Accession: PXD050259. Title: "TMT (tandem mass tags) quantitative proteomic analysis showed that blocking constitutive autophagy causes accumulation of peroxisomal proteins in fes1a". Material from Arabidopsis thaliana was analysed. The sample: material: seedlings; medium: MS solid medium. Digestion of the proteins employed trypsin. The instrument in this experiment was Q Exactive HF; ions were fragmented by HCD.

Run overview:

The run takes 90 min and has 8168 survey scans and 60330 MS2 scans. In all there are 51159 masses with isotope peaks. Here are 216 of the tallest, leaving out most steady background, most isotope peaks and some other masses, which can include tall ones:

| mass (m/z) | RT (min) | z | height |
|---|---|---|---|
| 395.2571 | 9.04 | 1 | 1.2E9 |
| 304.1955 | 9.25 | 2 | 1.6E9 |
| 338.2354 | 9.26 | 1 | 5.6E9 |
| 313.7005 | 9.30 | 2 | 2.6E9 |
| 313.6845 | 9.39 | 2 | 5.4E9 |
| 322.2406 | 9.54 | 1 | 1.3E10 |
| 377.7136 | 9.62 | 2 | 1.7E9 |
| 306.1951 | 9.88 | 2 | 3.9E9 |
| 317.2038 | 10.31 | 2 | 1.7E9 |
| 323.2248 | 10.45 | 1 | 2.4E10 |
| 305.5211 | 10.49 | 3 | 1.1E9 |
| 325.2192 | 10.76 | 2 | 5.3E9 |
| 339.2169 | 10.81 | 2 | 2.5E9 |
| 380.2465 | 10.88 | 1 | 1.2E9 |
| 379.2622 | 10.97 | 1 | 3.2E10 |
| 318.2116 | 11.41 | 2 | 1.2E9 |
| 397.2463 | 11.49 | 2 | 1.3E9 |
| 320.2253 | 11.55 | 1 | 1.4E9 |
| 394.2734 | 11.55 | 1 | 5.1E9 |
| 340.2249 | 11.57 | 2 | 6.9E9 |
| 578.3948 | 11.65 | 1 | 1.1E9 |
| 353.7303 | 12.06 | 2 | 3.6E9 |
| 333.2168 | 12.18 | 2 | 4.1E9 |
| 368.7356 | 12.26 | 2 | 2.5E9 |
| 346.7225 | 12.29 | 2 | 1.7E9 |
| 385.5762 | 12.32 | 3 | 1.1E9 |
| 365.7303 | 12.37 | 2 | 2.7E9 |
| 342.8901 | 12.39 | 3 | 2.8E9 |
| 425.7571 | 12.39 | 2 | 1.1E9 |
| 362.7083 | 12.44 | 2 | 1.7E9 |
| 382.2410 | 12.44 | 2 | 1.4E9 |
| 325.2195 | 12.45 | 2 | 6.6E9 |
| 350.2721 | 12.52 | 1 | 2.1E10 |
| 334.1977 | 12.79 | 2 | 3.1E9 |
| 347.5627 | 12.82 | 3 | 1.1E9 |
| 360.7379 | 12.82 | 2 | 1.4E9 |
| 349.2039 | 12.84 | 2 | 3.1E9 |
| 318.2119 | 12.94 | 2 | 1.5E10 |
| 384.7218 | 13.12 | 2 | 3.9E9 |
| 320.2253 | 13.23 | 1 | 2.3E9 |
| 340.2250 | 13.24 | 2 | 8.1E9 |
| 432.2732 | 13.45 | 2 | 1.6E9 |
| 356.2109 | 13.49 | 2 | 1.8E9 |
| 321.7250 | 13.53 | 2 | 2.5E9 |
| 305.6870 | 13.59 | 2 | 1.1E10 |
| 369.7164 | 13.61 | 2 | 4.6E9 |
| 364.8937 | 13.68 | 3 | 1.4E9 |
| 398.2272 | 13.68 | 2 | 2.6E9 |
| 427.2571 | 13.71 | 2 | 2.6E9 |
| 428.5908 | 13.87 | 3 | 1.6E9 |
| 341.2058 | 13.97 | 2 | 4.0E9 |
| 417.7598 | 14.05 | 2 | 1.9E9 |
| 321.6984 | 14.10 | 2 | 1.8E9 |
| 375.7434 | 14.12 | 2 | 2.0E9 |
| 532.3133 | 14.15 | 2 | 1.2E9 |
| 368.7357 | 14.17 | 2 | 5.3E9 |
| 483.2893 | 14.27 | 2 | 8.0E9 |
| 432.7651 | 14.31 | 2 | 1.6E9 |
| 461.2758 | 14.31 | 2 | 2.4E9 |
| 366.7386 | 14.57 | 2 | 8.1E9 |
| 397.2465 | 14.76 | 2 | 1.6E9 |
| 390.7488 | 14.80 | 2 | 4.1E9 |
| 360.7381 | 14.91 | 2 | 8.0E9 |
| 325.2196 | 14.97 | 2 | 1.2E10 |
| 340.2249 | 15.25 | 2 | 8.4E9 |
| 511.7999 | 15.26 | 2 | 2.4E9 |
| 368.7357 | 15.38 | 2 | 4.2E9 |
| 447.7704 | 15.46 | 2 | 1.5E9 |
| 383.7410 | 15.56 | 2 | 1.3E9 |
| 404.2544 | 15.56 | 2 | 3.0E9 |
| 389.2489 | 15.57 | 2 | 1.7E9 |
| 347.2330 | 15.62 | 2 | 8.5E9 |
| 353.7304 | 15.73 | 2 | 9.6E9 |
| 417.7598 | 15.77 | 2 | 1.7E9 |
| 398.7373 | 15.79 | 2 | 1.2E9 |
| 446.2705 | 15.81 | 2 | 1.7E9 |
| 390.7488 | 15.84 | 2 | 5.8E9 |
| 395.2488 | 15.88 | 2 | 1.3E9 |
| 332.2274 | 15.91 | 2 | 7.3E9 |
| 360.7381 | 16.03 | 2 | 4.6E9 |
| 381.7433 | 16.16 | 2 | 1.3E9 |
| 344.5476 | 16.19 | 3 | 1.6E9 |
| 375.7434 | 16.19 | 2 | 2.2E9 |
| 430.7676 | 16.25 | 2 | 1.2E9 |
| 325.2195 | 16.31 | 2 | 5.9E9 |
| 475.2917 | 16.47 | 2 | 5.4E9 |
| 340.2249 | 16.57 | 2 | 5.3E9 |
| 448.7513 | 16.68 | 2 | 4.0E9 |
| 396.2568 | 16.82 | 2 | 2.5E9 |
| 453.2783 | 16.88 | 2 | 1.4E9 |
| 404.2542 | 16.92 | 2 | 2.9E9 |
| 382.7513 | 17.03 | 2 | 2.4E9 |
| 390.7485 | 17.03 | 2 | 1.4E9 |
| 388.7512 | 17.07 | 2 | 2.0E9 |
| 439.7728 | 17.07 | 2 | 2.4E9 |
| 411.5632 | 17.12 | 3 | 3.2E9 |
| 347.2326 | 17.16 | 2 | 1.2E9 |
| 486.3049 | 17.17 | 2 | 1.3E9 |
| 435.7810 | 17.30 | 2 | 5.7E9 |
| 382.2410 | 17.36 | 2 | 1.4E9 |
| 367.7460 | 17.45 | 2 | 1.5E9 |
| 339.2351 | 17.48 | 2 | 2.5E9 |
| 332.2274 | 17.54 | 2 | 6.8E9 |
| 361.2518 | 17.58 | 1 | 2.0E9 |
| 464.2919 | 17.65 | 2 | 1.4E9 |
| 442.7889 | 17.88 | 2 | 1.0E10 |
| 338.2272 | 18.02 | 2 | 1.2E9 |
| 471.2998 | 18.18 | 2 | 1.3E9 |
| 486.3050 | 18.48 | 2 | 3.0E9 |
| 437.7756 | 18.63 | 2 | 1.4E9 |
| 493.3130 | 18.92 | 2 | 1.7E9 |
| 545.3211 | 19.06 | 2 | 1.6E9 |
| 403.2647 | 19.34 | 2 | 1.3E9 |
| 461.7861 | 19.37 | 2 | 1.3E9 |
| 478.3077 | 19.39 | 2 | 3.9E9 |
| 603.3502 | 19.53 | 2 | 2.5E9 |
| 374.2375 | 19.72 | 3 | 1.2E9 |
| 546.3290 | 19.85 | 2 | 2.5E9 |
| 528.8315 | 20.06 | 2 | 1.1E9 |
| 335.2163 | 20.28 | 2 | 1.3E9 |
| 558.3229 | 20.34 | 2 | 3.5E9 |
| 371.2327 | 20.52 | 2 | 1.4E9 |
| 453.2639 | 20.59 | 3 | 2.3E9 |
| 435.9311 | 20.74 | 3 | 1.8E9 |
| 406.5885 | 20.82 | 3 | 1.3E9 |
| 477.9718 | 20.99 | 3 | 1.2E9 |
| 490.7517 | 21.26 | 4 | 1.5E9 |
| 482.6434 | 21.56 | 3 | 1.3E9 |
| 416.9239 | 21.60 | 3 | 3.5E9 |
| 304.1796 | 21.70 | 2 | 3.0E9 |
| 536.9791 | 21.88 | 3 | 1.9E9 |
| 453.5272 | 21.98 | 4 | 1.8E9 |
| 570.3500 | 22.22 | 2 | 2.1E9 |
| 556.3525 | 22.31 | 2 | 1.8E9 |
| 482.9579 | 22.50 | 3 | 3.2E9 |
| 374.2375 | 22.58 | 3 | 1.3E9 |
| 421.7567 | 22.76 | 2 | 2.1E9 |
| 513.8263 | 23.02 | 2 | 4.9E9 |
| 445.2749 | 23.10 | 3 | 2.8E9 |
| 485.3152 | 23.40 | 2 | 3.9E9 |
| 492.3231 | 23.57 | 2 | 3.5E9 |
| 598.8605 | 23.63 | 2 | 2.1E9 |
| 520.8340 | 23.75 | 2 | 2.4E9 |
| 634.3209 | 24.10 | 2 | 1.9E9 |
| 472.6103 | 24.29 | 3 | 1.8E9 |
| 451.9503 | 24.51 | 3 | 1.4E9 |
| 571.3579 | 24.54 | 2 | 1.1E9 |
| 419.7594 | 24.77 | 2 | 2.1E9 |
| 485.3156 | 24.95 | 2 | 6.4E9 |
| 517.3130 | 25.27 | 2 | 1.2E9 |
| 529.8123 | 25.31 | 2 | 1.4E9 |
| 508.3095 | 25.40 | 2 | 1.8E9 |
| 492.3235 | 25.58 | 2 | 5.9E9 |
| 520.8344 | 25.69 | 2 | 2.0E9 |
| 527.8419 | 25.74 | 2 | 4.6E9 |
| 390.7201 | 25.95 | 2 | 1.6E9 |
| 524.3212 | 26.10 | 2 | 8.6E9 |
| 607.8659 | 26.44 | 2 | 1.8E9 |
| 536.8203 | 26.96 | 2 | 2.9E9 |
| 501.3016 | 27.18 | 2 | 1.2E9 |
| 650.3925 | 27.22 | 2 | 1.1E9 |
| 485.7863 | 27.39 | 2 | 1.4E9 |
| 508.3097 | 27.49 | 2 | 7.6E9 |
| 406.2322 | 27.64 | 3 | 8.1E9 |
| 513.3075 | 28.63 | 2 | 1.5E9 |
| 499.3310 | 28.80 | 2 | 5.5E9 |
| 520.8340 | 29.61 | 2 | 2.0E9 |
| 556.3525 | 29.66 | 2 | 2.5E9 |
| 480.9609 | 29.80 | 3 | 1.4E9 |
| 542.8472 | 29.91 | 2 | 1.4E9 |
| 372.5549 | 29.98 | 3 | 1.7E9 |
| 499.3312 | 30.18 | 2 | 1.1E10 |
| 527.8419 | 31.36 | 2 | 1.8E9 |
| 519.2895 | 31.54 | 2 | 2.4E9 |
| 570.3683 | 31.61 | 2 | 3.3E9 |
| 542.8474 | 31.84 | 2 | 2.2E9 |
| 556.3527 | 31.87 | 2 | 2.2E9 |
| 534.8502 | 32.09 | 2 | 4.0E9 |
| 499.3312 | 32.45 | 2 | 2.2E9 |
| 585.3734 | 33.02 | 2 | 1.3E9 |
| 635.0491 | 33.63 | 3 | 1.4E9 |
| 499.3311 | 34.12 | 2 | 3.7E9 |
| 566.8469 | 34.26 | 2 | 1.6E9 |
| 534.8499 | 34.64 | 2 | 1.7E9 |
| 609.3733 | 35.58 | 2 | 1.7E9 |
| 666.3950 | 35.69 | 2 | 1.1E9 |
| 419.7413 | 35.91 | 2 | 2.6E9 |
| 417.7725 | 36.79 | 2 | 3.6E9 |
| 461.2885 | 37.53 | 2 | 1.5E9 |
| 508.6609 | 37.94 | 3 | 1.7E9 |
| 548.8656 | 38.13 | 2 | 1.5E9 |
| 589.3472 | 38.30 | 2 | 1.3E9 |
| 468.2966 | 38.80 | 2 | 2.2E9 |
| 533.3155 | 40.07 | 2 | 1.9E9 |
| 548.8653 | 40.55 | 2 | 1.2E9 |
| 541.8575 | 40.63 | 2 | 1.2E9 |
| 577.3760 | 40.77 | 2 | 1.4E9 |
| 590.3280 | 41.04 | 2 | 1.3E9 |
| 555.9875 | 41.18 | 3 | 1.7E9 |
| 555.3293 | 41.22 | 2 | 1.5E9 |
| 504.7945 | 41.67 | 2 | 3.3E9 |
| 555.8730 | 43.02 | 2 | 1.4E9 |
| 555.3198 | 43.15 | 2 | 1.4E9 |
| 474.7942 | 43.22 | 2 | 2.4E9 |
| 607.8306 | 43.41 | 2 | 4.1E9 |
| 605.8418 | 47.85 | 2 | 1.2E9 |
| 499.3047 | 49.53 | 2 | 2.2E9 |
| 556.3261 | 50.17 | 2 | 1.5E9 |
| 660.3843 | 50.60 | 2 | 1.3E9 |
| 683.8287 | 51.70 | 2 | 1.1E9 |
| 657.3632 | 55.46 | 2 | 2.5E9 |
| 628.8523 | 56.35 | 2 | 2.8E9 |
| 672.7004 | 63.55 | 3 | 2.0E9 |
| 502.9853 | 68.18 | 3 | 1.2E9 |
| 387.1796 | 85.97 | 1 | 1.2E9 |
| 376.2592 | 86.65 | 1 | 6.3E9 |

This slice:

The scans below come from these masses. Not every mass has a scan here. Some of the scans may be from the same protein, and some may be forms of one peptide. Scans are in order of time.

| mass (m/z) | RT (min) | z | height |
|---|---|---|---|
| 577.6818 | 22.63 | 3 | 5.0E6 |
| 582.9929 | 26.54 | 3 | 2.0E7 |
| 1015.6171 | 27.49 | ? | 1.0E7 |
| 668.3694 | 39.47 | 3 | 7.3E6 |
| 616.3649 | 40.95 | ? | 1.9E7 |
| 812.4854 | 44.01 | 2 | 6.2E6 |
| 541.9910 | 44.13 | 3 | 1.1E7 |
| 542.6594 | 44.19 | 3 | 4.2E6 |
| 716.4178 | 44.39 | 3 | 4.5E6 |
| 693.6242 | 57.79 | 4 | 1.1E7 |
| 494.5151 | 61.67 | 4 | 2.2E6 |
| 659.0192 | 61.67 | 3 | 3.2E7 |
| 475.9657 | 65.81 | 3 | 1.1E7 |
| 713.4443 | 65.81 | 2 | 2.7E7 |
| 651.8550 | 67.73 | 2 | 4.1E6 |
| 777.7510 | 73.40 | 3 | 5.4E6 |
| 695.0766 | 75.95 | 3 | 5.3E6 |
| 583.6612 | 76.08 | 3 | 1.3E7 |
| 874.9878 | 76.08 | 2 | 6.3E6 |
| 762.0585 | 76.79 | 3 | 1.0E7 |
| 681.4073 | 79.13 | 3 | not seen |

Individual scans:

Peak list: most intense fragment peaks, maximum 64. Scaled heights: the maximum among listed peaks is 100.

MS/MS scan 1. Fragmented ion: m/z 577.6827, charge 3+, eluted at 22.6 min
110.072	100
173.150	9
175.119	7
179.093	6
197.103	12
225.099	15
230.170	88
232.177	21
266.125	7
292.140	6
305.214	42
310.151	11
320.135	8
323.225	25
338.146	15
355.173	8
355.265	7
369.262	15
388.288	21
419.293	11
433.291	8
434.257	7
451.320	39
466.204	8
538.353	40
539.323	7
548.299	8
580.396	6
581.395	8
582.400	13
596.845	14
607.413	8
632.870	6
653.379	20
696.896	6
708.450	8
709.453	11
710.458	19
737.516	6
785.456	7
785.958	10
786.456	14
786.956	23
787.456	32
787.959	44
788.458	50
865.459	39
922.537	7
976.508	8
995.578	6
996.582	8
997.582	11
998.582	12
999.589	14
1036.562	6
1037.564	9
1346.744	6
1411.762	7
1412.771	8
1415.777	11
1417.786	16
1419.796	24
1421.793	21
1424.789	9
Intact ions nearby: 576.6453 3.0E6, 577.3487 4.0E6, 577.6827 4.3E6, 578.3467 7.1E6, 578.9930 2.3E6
Matched peaks: y1+ (451.320), y2+ (538.353), y3+ (653.379), y5+ (865.459), b1+ (737.516), b1++ (369.262), b2++ (433.291), b5++ (596.845), cleaved tag (305.214)
Potential peptides:
#1 [+304.2071]-K[+304.2071]QPDDSK[+304.2071] with an M+1 precursor (very strong, 98%)

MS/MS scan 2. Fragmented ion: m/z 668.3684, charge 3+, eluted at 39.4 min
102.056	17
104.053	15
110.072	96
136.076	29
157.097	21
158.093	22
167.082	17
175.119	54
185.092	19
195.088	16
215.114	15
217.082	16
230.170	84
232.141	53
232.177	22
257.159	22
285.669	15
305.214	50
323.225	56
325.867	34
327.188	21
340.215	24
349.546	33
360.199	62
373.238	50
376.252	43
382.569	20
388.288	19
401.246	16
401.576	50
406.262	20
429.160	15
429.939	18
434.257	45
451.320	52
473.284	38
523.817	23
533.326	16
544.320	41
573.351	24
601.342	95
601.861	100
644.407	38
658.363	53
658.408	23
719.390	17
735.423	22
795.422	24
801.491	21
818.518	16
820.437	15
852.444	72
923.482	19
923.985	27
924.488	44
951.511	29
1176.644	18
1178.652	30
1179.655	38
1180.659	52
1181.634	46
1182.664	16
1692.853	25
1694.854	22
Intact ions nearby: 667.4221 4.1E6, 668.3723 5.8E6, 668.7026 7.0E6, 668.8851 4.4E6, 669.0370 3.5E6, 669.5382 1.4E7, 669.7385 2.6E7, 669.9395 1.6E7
Matched peaks: y1+ (451.320), y4+ (818.518), b1+ (434.257), b2+ (533.326), b4+ (719.390), b5+ (820.437), y4-NH3+ (801.491), y4-NH3++ (401.246), a1+ (406.262), imm E (102.056), imm M (104.053), imm Y (136.076), cleaved tag (305.214)
Potential peptides:
#1 [+304.2071]-EVGETMAYPNRK[+304.2071] (strong, 90%)
Likely co-fragmented peptide: [+304.2071]-TTIDAGLGQR, 2+, precursor 668.38. Ions: y1+ (175.119), y3+ (360.199), y4+ (473.284), y6+ (601.342), b4+ (735.423)

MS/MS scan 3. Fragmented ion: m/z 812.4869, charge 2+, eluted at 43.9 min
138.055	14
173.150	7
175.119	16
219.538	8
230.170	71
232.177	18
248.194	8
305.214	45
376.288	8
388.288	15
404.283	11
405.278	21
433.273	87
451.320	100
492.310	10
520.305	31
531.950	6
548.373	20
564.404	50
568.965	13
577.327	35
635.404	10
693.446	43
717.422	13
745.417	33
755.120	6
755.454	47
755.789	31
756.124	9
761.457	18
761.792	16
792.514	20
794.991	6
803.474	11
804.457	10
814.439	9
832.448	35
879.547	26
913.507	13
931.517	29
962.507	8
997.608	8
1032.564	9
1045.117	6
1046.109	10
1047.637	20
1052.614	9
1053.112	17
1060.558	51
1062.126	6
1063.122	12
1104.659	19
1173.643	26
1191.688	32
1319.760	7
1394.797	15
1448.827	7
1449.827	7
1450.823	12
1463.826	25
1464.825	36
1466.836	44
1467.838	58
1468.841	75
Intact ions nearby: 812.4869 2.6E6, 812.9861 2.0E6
Matched peaks: y1+ (451.320), y2+ (564.404), y3+ (693.446), y4+ (792.514), y5+ (879.547), y7+ (1047.637), y8+ (1104.659), y9+ (1191.688), b1+ (433.273), b2+ (520.305), b3+ (577.327), b5+ (745.417), b6+ (832.448), b7+ (931.517), b8+ (1060.558), b9+ (1173.643), b6-H2O+ (814.439), b7-H2O+ (913.507), a1+ (405.278), a2+ (492.310), a5+ (717.422), a6+ (804.457), a8+ (1032.564), p-H2O++ (803.474), cleaved tag (305.214)
Potential peptides:
#1 [+304.2071]-QSGPASVEIK[+304.2071] (strong, 90%)

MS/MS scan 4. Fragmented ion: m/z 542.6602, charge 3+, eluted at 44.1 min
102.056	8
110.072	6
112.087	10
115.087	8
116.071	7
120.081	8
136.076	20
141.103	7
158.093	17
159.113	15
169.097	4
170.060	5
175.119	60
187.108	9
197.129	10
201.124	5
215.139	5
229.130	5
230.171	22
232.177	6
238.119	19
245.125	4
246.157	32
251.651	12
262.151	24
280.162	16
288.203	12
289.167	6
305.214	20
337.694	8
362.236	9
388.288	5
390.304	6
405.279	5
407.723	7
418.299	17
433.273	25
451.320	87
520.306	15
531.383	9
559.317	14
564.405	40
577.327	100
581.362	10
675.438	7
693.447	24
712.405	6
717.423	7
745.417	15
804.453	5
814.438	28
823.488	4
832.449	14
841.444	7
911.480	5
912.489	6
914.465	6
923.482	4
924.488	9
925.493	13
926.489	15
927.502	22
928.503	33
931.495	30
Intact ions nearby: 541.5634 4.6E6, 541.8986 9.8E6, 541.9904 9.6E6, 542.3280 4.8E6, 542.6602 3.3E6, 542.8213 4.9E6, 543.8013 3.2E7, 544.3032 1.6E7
Matched peaks: y1+ (451.320), y2+ (564.405), y3+ (693.447), b1+ (433.273), b2+ (520.306), b3+ (577.327), b5+ (745.417), b6+ (832.449), y3-H2O+ (675.438), b3-H2O+ (559.317), b6-H2O+ (814.438), a1+ (405.279), a5+ (717.423), a6+ (804.453), imm E (102.056), cleaved tag (305.214)
Potential peptides:
#1 [+304.2071]-QSGPASVEIK[+304.2071] with an M+2 precursor (very strong, 99%)

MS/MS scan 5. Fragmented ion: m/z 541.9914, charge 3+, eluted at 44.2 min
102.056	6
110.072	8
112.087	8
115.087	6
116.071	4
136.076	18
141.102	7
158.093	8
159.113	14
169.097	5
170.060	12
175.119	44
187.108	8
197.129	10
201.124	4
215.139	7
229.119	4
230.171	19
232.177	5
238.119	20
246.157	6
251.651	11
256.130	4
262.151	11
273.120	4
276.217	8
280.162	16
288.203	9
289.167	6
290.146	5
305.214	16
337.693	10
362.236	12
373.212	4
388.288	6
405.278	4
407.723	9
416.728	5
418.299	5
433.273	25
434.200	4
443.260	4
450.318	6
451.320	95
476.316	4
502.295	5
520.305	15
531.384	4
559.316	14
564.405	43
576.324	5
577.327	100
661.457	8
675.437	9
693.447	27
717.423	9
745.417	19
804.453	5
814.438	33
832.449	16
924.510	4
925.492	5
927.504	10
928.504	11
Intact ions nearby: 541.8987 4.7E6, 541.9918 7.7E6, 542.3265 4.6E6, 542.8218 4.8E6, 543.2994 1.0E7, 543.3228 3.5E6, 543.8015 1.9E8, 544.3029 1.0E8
The same neutral mass as scan 3, in a different charge state and at about the same time. Recurring here: scan 3's b1+, b2+, b3+, b5+, b6+, y1+, y2+ and y3+.
Matched peaks: y1+ (451.320), y2+ (564.405), y3+ (693.447), b1+ (433.273), b2+ (520.305), b3+ (577.327), b5+ (745.417), b6+ (832.449), y3-H2O+ (675.437), b2-H2O+ (502.295), b3-H2O+ (559.316), b6-H2O+ (814.438), a1+ (405.278), a5+ (717.423), a6+ (804.453), internal PA-CO (141.102), internal SV-CO (159.113), internal PA (169.097), internal SV (187.108), internal VE-CO (201.124), internal VE (229.119), internal PAS-H2O (238.119), internal PAS (256.130), imm E (102.056), cleaved tag (305.214)
Potential peptides:
#1 [+304.2071]-QSGPASVEIK[+304.2071] (very strong, 99%)

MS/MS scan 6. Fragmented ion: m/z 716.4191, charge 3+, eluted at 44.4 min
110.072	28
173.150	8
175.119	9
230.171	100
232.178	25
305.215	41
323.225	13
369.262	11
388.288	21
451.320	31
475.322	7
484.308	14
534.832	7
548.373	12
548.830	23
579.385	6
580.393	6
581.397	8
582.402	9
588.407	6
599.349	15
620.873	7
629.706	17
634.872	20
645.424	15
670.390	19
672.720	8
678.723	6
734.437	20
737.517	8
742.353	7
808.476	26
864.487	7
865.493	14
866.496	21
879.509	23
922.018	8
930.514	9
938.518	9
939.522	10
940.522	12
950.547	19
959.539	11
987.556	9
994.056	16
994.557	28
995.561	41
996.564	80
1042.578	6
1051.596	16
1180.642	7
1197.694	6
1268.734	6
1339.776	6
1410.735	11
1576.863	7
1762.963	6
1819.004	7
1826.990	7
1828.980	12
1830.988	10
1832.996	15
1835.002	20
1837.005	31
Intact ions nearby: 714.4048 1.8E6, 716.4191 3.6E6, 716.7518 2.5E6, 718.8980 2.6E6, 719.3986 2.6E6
Matched peaks: y4+ (808.476), y5+ (879.509), y6+ (950.547), y7+ (1051.596), y8+ (1180.642), y10+ (1410.735), b1+ (737.517), b1++ (369.262), b3++ (484.308), b4++ (548.830), b5+ (1197.694), b5++ (599.349), b6+ (1268.734), b6++ (634.872), b7+ (1339.776), b7++ (670.390), cleaved tag (305.215)
Potential peptides:
#1 [+304.2071]-K[+304.2071]TEETAAK[+304.2071]DEL (very strong, 99%)

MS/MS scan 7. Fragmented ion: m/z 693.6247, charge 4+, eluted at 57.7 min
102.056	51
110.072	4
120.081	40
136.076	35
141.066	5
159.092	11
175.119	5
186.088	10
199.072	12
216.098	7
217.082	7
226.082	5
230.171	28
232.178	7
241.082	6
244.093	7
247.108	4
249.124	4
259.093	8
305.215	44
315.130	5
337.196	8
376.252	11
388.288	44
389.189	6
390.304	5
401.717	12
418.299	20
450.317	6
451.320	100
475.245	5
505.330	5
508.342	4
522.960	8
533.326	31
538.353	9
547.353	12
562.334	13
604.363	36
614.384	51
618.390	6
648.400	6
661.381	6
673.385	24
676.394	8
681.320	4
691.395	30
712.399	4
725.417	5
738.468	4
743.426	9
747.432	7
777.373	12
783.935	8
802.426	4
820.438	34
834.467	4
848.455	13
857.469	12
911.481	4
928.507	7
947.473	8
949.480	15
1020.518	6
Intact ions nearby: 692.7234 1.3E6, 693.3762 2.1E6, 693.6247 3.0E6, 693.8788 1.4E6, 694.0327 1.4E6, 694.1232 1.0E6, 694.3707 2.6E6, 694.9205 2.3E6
Matched peaks: y1+ (451.320), y2+ (614.384), y3+ (743.426), y4+ (857.469), y5+ (928.507), b1+ (418.299), b2+ (533.326), b3+ (604.363), b4+ (691.395), b5+ (820.438), b6+ (949.480), b7+ (1020.518), b9++ (783.935), b10++ (848.455), y3-H2O+ (725.417), y5-NH3+ (911.481), b4-H2O+ (673.385), b5-H2O+ (802.426), a1+ (390.304), a2+ (505.330), internal AN (186.088), internal SE-H2O (199.072), internal NE-CO (216.098), internal SE (217.082), internal NE-H2O (226.082), internal EE-H2O (241.082), internal NE (244.093), internal EE (259.093), internal EAN (315.130), internal NK[+304.2071] (547.353), internal ANK[+304.2071] (618.390), internal NK[+304.2071]E (676.394), internal EANK[+304.2071] (747.432), imm E (102.056), imm F (120.081), imm Y (136.076), cleaved tag (305.215)
Potential peptides:
#1 [+304.2071]-IDASEEANK[+304.2071]EFANEYK[+304.2071] with an M+1 precursor (very strong, 99%)

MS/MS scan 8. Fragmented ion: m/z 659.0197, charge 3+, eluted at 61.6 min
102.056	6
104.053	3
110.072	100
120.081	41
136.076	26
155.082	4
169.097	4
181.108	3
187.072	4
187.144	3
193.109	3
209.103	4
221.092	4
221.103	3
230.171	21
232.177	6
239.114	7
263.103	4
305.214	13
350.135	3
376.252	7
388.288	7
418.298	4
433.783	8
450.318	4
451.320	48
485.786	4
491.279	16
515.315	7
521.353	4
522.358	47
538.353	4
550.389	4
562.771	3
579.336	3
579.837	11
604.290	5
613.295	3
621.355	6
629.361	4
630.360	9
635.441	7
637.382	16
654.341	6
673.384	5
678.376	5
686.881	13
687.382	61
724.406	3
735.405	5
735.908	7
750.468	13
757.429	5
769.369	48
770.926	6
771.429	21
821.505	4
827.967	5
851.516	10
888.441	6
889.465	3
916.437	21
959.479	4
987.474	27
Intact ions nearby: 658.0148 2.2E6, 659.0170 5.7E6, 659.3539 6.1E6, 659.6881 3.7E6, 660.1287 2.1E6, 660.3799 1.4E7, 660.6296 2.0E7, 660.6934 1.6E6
Matched peaks: y1+ (451.320), y2+ (522.358), y3+ (637.382), y4+ (750.468), y5+ (851.516), b1+ (376.252), b2+ (491.279), b3+ (654.341), b4+ (769.369), b5+ (916.437), b6+ (987.474), b7++ (562.771), b8++ (613.295), y6-H2O++ (485.786), b8-H2O++ (604.290), a5+ (888.441), a6+ (959.479), internal AH-CO (181.108), internal DA (187.072), internal AH (209.103), internal HT-H2O (221.103), internal HT (239.114), internal DF (263.103), imm H (110.072), imm F (120.081), imm Y (136.076), cleaved tag (305.214)
Potential peptides:
#1 [+304.2071]-ADYDFAHTLDAK[+304.2071] (very strong, 99%)

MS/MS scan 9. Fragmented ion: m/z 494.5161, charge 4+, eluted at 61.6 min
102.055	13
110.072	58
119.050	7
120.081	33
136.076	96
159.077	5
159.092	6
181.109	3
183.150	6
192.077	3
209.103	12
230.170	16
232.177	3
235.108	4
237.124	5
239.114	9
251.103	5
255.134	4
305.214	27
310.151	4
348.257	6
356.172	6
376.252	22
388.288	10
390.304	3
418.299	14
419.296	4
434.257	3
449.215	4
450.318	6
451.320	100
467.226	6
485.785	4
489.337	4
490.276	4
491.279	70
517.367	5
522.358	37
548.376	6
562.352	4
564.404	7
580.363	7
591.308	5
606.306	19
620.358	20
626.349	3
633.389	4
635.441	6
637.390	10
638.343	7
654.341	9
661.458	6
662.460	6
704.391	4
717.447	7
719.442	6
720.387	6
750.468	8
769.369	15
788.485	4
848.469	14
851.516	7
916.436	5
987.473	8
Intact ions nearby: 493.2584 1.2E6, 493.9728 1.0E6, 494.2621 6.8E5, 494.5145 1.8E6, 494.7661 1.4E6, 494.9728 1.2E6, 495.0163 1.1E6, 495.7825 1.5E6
The same neutral mass as scan 8, in a different charge state and at about the same time. Recurring here: scan 8's b4+, b5+, b6+, y1+, y2+, y3+, y4+ and y5+.
Matched peaks: y1+ (451.320), y2+ (522.358), y3+ (637.390), y4+ (750.468), y5+ (851.516), b1+ (376.252), b2+ (491.279), b3+ (654.341), b4+ (769.369), b5+ (916.436), b6+ (987.473), y3-NH3+ (620.358), y6-H2O++ (485.785), a1+ (348.257), a3+ (626.349), internal AH-CO (181.109), internal AH (209.103), internal HT (239.114), internal AHT (310.151), internal FAH (356.172), internal HTLD (467.226), imm H (110.072), imm F (120.081), imm Y (136.076), cleaved tag (305.214)
Potential peptides:
#1 [+304.2071]-ADYDFAHTLDAK[+304.2071] (very strong, 99%)

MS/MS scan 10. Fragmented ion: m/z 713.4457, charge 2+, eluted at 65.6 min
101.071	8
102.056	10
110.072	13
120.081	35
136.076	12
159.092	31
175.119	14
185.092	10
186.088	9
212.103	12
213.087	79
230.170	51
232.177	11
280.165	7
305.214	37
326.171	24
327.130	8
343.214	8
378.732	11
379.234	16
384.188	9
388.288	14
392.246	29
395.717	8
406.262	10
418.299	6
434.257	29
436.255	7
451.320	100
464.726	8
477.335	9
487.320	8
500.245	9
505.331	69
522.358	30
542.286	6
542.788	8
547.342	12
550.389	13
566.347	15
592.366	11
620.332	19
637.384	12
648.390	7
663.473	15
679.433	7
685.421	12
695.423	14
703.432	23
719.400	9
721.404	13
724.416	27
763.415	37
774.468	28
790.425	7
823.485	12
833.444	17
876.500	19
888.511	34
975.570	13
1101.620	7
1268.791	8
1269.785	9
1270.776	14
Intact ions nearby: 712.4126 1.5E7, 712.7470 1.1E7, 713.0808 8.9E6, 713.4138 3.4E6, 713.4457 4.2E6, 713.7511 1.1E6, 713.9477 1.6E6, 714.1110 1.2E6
Matched peaks: y1+ (451.320), y2+ (550.389), y3+ (663.473), b1+ (434.257), b2+ (547.342), b3+ (648.390), b4+ (763.415), b5+ (876.500), b6+ (975.570), a1+ (406.262), imm E (102.056), cleaved tag (305.214)
Potential peptides:
#1 [+304.2071]-ELTDLVK[+304.2071] (very strong, 99%)

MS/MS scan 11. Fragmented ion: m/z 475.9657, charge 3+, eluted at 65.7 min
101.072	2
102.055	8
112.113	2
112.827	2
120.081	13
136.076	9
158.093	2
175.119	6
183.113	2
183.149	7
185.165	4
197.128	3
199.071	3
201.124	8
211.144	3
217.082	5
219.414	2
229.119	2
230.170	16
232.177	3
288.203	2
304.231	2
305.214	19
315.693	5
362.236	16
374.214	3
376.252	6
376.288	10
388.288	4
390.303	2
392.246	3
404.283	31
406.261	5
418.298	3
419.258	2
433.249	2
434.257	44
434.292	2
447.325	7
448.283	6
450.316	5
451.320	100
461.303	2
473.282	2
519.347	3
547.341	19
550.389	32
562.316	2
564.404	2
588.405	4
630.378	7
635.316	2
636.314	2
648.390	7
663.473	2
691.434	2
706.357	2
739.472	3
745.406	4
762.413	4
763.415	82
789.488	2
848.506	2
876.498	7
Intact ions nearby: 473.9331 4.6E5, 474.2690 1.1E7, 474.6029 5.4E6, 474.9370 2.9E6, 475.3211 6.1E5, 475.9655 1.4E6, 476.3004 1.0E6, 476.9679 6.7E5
Same neutral mass as scan 10, in a different charge state and at about the same time. Recurring here: scan 10's b1+, b2+, b3+, b4+, b5+, y1+, y2+ and y3+.
Matched peaks: y1+ (451.320), y2+ (550.389), y3+ (663.473), b1+ (434.257), b2+ (547.341), b3+ (648.390), b4+ (763.415), b5+ (876.498), y1-NH3+ (434.292), b3-H2O+ (630.378), b4-H2O+ (745.406), a1+ (406.261), a2+ (519.347), a5+ (848.506), internal TD-H2O (199.071), internal DL-CO (201.124), internal TD (217.082), internal DL (229.119), imm E (102.055), cleaved tag (305.214)
Potential peptides:
#1 [+304.2071]-ELTDLVK[+304.2071] (very strong, 99%)

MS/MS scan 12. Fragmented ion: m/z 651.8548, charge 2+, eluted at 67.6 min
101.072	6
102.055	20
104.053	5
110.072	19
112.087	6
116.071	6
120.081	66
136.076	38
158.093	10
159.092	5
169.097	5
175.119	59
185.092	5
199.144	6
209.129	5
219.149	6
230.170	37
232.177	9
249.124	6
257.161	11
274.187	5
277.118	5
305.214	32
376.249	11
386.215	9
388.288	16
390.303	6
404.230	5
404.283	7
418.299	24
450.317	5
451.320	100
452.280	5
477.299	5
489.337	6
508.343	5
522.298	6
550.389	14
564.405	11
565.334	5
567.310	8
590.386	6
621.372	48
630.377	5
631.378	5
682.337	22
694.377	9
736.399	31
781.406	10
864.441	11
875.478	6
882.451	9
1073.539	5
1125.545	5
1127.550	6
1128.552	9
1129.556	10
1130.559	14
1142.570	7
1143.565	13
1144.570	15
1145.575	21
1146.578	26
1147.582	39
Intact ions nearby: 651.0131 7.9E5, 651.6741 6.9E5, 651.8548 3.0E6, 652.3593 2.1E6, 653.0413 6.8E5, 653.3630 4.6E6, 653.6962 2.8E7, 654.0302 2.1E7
Matched peaks: y1+ (175.119), y2+ (274.187), y4+ (522.298), y5+ (621.372), y6+ (736.399), b1+ (452.280), b2+ (567.310), b3+ (682.337), b4+ (781.406), b5+ (882.451), y1-NH3+ (158.093), y2-NH3+ (257.161), y3-NH3+ (404.230), b5-H2O+ (864.441), imm R-NH3 (112.087), imm F (120.081), cleaved tag (305.214)
Potential peptides:
#1 [+304.2071]-FDDVTFVR (very strong, 99%)

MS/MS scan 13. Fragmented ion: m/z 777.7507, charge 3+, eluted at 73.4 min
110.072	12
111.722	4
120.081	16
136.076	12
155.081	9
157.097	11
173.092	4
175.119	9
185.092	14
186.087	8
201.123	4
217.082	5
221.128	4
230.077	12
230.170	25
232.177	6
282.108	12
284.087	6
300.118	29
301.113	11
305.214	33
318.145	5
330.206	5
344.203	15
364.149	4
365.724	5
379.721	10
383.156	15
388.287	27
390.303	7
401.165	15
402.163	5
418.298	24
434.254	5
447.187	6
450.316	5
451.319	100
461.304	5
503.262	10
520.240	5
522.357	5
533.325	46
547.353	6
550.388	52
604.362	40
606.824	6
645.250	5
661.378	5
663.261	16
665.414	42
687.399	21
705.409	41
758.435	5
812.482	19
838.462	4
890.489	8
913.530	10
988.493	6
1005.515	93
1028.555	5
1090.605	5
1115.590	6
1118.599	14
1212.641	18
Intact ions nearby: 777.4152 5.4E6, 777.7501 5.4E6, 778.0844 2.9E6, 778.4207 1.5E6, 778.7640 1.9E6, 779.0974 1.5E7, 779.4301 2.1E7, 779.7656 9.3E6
Matched peaks: y1+ (451.319), y2+ (550.388), y3+ (665.414), y4+ (812.482), y5+ (913.530), y6+ (1028.555), y7+ (1115.590), y8+ (1212.641), y8++ (606.824), b1+ (418.298), b2+ (533.325), b3+ (604.362), b4+ (705.409), b6+ (890.489), b7+ (1005.515), b8+ (1118.599), b4-H2O+ (687.399), b5-H2O+ (758.435), b7-NH3+ (988.493), a1+ (390.303), a8+ (1090.605), internal AT-H2O (155.081), internal PS-CO (157.097), internal AT (173.092), internal PS (185.092), internal AN (186.087), internal DT (217.082), internal ND (230.077), internal PSD-H2O (282.108), internal PSD (300.118), internal AND (301.113), internal DTF (364.149), internal PSDT (401.165), internal TAND (402.163), internal PSDTFD (663.261), imm F (120.081), cleaved tag (305.214)
Potential peptides:
#1 [+304.2071]-LDATANDIPSDTFDVK[+304.2071] with an M+1 precursor (very strong, 99%)

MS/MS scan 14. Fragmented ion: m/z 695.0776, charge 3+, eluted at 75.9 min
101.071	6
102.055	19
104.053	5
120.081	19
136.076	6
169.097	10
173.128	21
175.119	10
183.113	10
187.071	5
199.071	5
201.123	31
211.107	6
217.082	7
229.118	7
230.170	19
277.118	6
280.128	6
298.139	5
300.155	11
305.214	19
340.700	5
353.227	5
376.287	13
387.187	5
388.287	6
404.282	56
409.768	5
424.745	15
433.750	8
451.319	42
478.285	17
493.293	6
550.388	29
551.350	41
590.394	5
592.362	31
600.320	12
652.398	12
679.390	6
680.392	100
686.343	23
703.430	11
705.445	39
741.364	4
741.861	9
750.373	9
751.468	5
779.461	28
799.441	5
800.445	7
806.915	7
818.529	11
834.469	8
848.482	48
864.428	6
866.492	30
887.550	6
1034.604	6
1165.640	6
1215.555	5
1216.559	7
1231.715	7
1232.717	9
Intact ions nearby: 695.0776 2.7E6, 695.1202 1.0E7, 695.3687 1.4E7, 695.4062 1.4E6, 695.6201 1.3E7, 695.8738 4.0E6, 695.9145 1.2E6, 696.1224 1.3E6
Matched peaks: y1+ (451.319), y2+ (550.388), b2+ (493.293), b3+ (592.362), b4+ (705.445), b5+ (818.529), b7+ (1034.604), b6-H2O+ (887.550), imm E (102.055), cleaved tag (305.214)
Potential peptides:
#1 [+304.2071]-STVLLSEVEDGVVK[+304.2071] (very strong, 99%)
Likely co-fragmented peptide: [+304.2071]-VFEVSLADLQGDEDNAYRK[+304.2071], 4+, precursor 695.12. Ions: b2+ (551.350), b3+ (680.392), b4+ (779.461), b5+ (866.492), b8+ (1165.640)

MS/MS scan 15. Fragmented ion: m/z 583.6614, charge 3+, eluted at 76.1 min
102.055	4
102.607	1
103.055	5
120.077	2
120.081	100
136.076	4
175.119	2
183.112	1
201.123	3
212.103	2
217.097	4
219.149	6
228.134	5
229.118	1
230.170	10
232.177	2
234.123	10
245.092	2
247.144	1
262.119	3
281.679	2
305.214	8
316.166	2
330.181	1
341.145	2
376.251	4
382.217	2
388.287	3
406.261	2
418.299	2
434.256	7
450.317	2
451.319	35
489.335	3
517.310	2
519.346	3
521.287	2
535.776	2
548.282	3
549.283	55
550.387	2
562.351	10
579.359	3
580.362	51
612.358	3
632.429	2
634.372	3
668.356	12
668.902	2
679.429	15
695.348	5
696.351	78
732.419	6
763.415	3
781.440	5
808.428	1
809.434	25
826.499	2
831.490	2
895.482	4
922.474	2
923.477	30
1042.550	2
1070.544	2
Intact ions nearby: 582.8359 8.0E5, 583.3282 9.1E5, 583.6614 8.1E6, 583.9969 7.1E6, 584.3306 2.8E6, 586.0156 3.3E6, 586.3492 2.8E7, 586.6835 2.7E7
Matched peaks: y1+ (451.319), y2+ (580.362), y3+ (679.429), y4+ (826.499), b1+ (434.256), b2+ (549.283), b3+ (696.351), b4+ (809.434), b5+ (923.477), b6+ (1070.544), y2-H2O+ (562.351), y2-H2O++ (281.679), a1+ (406.261), a2+ (521.287), a3+ (668.356), a4+ (781.440), a5+ (895.482), a6+ (1042.550), internal VE-CO (201.123), internal FV-CO (219.149), internal IN (228.134), internal VE (229.118), internal NF-CO (234.123), internal FV (247.144), internal NF (262.119), imm E (102.055), imm F (120.081), cleaved tag (305.214)
Potential peptides:
#1 [+304.2071]-EDFINFVEK[+304.2071] (very strong, 99%)

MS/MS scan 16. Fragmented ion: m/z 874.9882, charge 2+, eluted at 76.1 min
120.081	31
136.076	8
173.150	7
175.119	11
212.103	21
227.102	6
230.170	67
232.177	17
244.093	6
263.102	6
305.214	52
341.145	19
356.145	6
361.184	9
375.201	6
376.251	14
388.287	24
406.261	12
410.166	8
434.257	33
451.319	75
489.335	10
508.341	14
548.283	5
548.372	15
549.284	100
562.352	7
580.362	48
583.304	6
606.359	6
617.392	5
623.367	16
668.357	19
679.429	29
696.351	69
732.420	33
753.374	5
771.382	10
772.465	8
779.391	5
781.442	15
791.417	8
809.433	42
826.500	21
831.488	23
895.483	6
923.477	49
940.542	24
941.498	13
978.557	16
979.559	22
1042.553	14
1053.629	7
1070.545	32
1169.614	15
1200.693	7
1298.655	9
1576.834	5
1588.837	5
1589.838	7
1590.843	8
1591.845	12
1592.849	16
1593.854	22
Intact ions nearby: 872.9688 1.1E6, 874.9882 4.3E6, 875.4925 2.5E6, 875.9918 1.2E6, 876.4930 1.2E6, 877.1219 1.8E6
The same neutral mass as scan 15, at another charge and at about the same time. The peaks in common include that scan's b3+, b4+, b5+, b6+, y1+, y2+, y3+ and y4+.
Matched peaks: y1+ (451.319), y2+ (580.362), y3+ (679.429), y4+ (826.500), y5+ (940.542), y6+ (1053.629), y7+ (1200.693), b1+ (434.257), b2+ (549.284), b3+ (696.351), b4+ (809.433), b5+ (923.477), b6+ (1070.545), b7+ (1169.614), b8+ (1298.655), y2-H2O+ (562.352), b4-H2O+ (791.417), a1+ (406.261), a3+ (668.357), a4+ (781.442), a5+ (895.483), a6+ (1042.553), internal DF (263.102), internal NFV (361.184), internal FIN (375.201), imm F (120.081), cleaved tag (305.214)
Potential peptides:
#1 [+304.2071]-EDFINFVEK[+304.2071] (very strong, 99%)

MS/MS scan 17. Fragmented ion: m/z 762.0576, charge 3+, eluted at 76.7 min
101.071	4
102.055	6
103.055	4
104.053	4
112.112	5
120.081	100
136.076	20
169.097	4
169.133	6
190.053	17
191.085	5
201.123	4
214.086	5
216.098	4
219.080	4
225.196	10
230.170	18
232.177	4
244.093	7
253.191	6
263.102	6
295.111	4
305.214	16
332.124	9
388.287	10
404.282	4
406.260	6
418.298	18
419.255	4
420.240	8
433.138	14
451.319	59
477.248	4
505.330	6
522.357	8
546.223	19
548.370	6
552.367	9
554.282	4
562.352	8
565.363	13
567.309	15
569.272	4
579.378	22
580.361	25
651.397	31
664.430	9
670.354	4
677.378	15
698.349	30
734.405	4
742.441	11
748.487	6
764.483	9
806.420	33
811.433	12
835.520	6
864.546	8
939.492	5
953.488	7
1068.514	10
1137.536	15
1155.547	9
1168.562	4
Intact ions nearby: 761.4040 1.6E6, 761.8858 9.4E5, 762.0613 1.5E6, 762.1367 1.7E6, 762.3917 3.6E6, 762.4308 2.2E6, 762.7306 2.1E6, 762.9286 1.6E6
Matched peaks: y1+ (451.319), y2+ (580.361), y3+ (651.397), y4+ (764.483), y5+ (835.520), b1+ (418.298), b2+ (505.330), b3+ (562.352), b4+ (677.378), b5+ (806.420), b6+ (953.488), b7+ (1068.514), b8+ (1155.547), b8-H2O+ (1137.536), internal M[+15.9949]A-CO (191.085), internal M[+15.9949]A (219.080), internal FD (263.102), internal FM[+15.9949] (295.111), imm E (102.055), imm M (104.053), imm F (120.081), cleaved tag (305.214)
Potential peptides:
#1 [+304.2071]-LSGDEFDSFM[+15.9949]ALAEK[+304.2071] (very strong, 99%)

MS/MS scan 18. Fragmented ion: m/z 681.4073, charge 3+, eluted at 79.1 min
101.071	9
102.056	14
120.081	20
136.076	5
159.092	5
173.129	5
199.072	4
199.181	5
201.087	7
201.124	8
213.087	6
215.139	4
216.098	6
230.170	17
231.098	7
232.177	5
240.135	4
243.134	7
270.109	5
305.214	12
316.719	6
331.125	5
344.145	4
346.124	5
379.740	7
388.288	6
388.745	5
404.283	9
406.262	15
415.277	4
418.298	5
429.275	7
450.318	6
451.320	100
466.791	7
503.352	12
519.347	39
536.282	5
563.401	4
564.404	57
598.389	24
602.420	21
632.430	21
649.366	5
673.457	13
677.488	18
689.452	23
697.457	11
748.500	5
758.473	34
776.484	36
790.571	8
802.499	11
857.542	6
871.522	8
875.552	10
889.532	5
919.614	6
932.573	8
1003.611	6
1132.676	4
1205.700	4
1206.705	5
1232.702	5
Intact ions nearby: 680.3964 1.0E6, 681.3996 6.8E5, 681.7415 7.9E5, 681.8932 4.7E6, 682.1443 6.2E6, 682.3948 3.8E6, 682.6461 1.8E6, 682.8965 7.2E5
Matched peaks: y1+ (451.320), y2+ (598.389), y3+ (697.457), b1+ (404.283), b2+ (503.352), b3+ (602.420), b4+ (673.457), b5+ (802.499), b6+ (889.532), b6-H2O+ (871.522), internal LDD (344.145), imm E (102.056), imm F (120.081), cleaved tag (305.214)
Potential peptides:
#1 [+304.2071]-VVVAESLDDIVFK[+304.2071] (very strong, 99%)
Likely co-fragmented peptide: [+304.2071]-TILGSVGAETEDSQIELLLK[+304.2071], 4+, precursor 681.89. Ions: b2+ (519.347), y2+ (564.404), b3+ (632.430), y3+ (677.488), b4+ (689.452), b5+ (776.484), y4+ (790.571), b6+ (875.552), y5+ (919.614), b7+ (932.573), b8+ (1003.611)

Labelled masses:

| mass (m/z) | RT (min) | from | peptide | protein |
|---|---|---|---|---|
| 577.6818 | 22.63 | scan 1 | [+304.2071]-K[+304.2071]QPDDSK[+304.2071] with an M+1 precursor | At2g45640 |
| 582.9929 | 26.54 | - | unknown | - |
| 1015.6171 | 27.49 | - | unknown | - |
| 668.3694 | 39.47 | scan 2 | [+304.2071]-EVGETMAYPNRK[+304.2071] | At2g45640 |
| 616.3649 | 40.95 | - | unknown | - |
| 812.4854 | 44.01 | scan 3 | [+304.2071]-QSGPASVEIK[+304.2071] | PDIL1-2 |
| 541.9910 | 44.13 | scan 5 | [+304.2071]-QSGPASVEIK[+304.2071] | PDIL1-2 |
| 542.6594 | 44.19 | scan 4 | [+304.2071]-QSGPASVEIK[+304.2071] with an M+2 precursor | PDIL1-2 |
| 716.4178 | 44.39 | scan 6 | [+304.2071]-K[+304.2071]TEETAAK[+304.2071]DEL | PDIL1-2 |
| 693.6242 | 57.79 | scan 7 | [+304.2071]-IDASEEANK[+304.2071]EFANEYK[+304.2071] with an M+1 precursor | PDIL1-2 |
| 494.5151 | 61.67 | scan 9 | [+304.2071]-ADYDFAHTLDAK[+304.2071] | PDIL1-2 |
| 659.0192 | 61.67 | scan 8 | [+304.2071]-ADYDFAHTLDAK[+304.2071] | PDIL1-2 |
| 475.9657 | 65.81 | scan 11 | [+304.2071]-ELTDLVK[+304.2071] | At2g45640 |
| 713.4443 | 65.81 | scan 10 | [+304.2071]-ELTDLVK[+304.2071] | At2g45640 |
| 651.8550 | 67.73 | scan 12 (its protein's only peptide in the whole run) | [+304.2071]-FDDVTFVR | T13M11.2 (rests on one peptide) |
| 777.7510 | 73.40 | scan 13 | [+304.2071]-LDATANDIPSDTFDVK[+304.2071] with an M+1 precursor | PDIL1-2 |
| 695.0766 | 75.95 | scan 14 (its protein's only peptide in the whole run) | [+304.2071]-STVLLSEVEDGVVK[+304.2071] | Transmembrane protein (A0A5S9XYB9) (rests on one peptide) |
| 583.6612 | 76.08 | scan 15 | [+304.2071]-EDFINFVEK[+304.2071] | PDIL1-2 |
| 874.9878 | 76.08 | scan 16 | [+304.2071]-EDFINFVEK[+304.2071] | PDIL1-2 |
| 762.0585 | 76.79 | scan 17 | [+304.2071]-LSGDEFDSFM[+15.9949]ALAEK[+304.2071] | PDIL1-2 |
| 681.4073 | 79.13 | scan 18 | [+304.2071]-VVVAESLDDIVFK[+304.2071] | PDIL1-2 |

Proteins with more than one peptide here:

- Scans 1, 2, 10 and 11: 3 peptides of Histone deacetylase complex subunit SAP18 (At2g45640, O64644). These scans cover residues 81-87 and 117-134 of its 152 residues.
- Scans 3, 4, 5, 6, 7, 8, 9, 13, 15, 16, 17 and 18: 8 peptides of Protein disulfide isomerase-like 1-2 (PDIL1-2, Q9SRG3). These scans cover residues 87-102, 138-147, 170-184, 187-198, 376-388, 430-445, 469-477 and 498-508 of its 508 residues.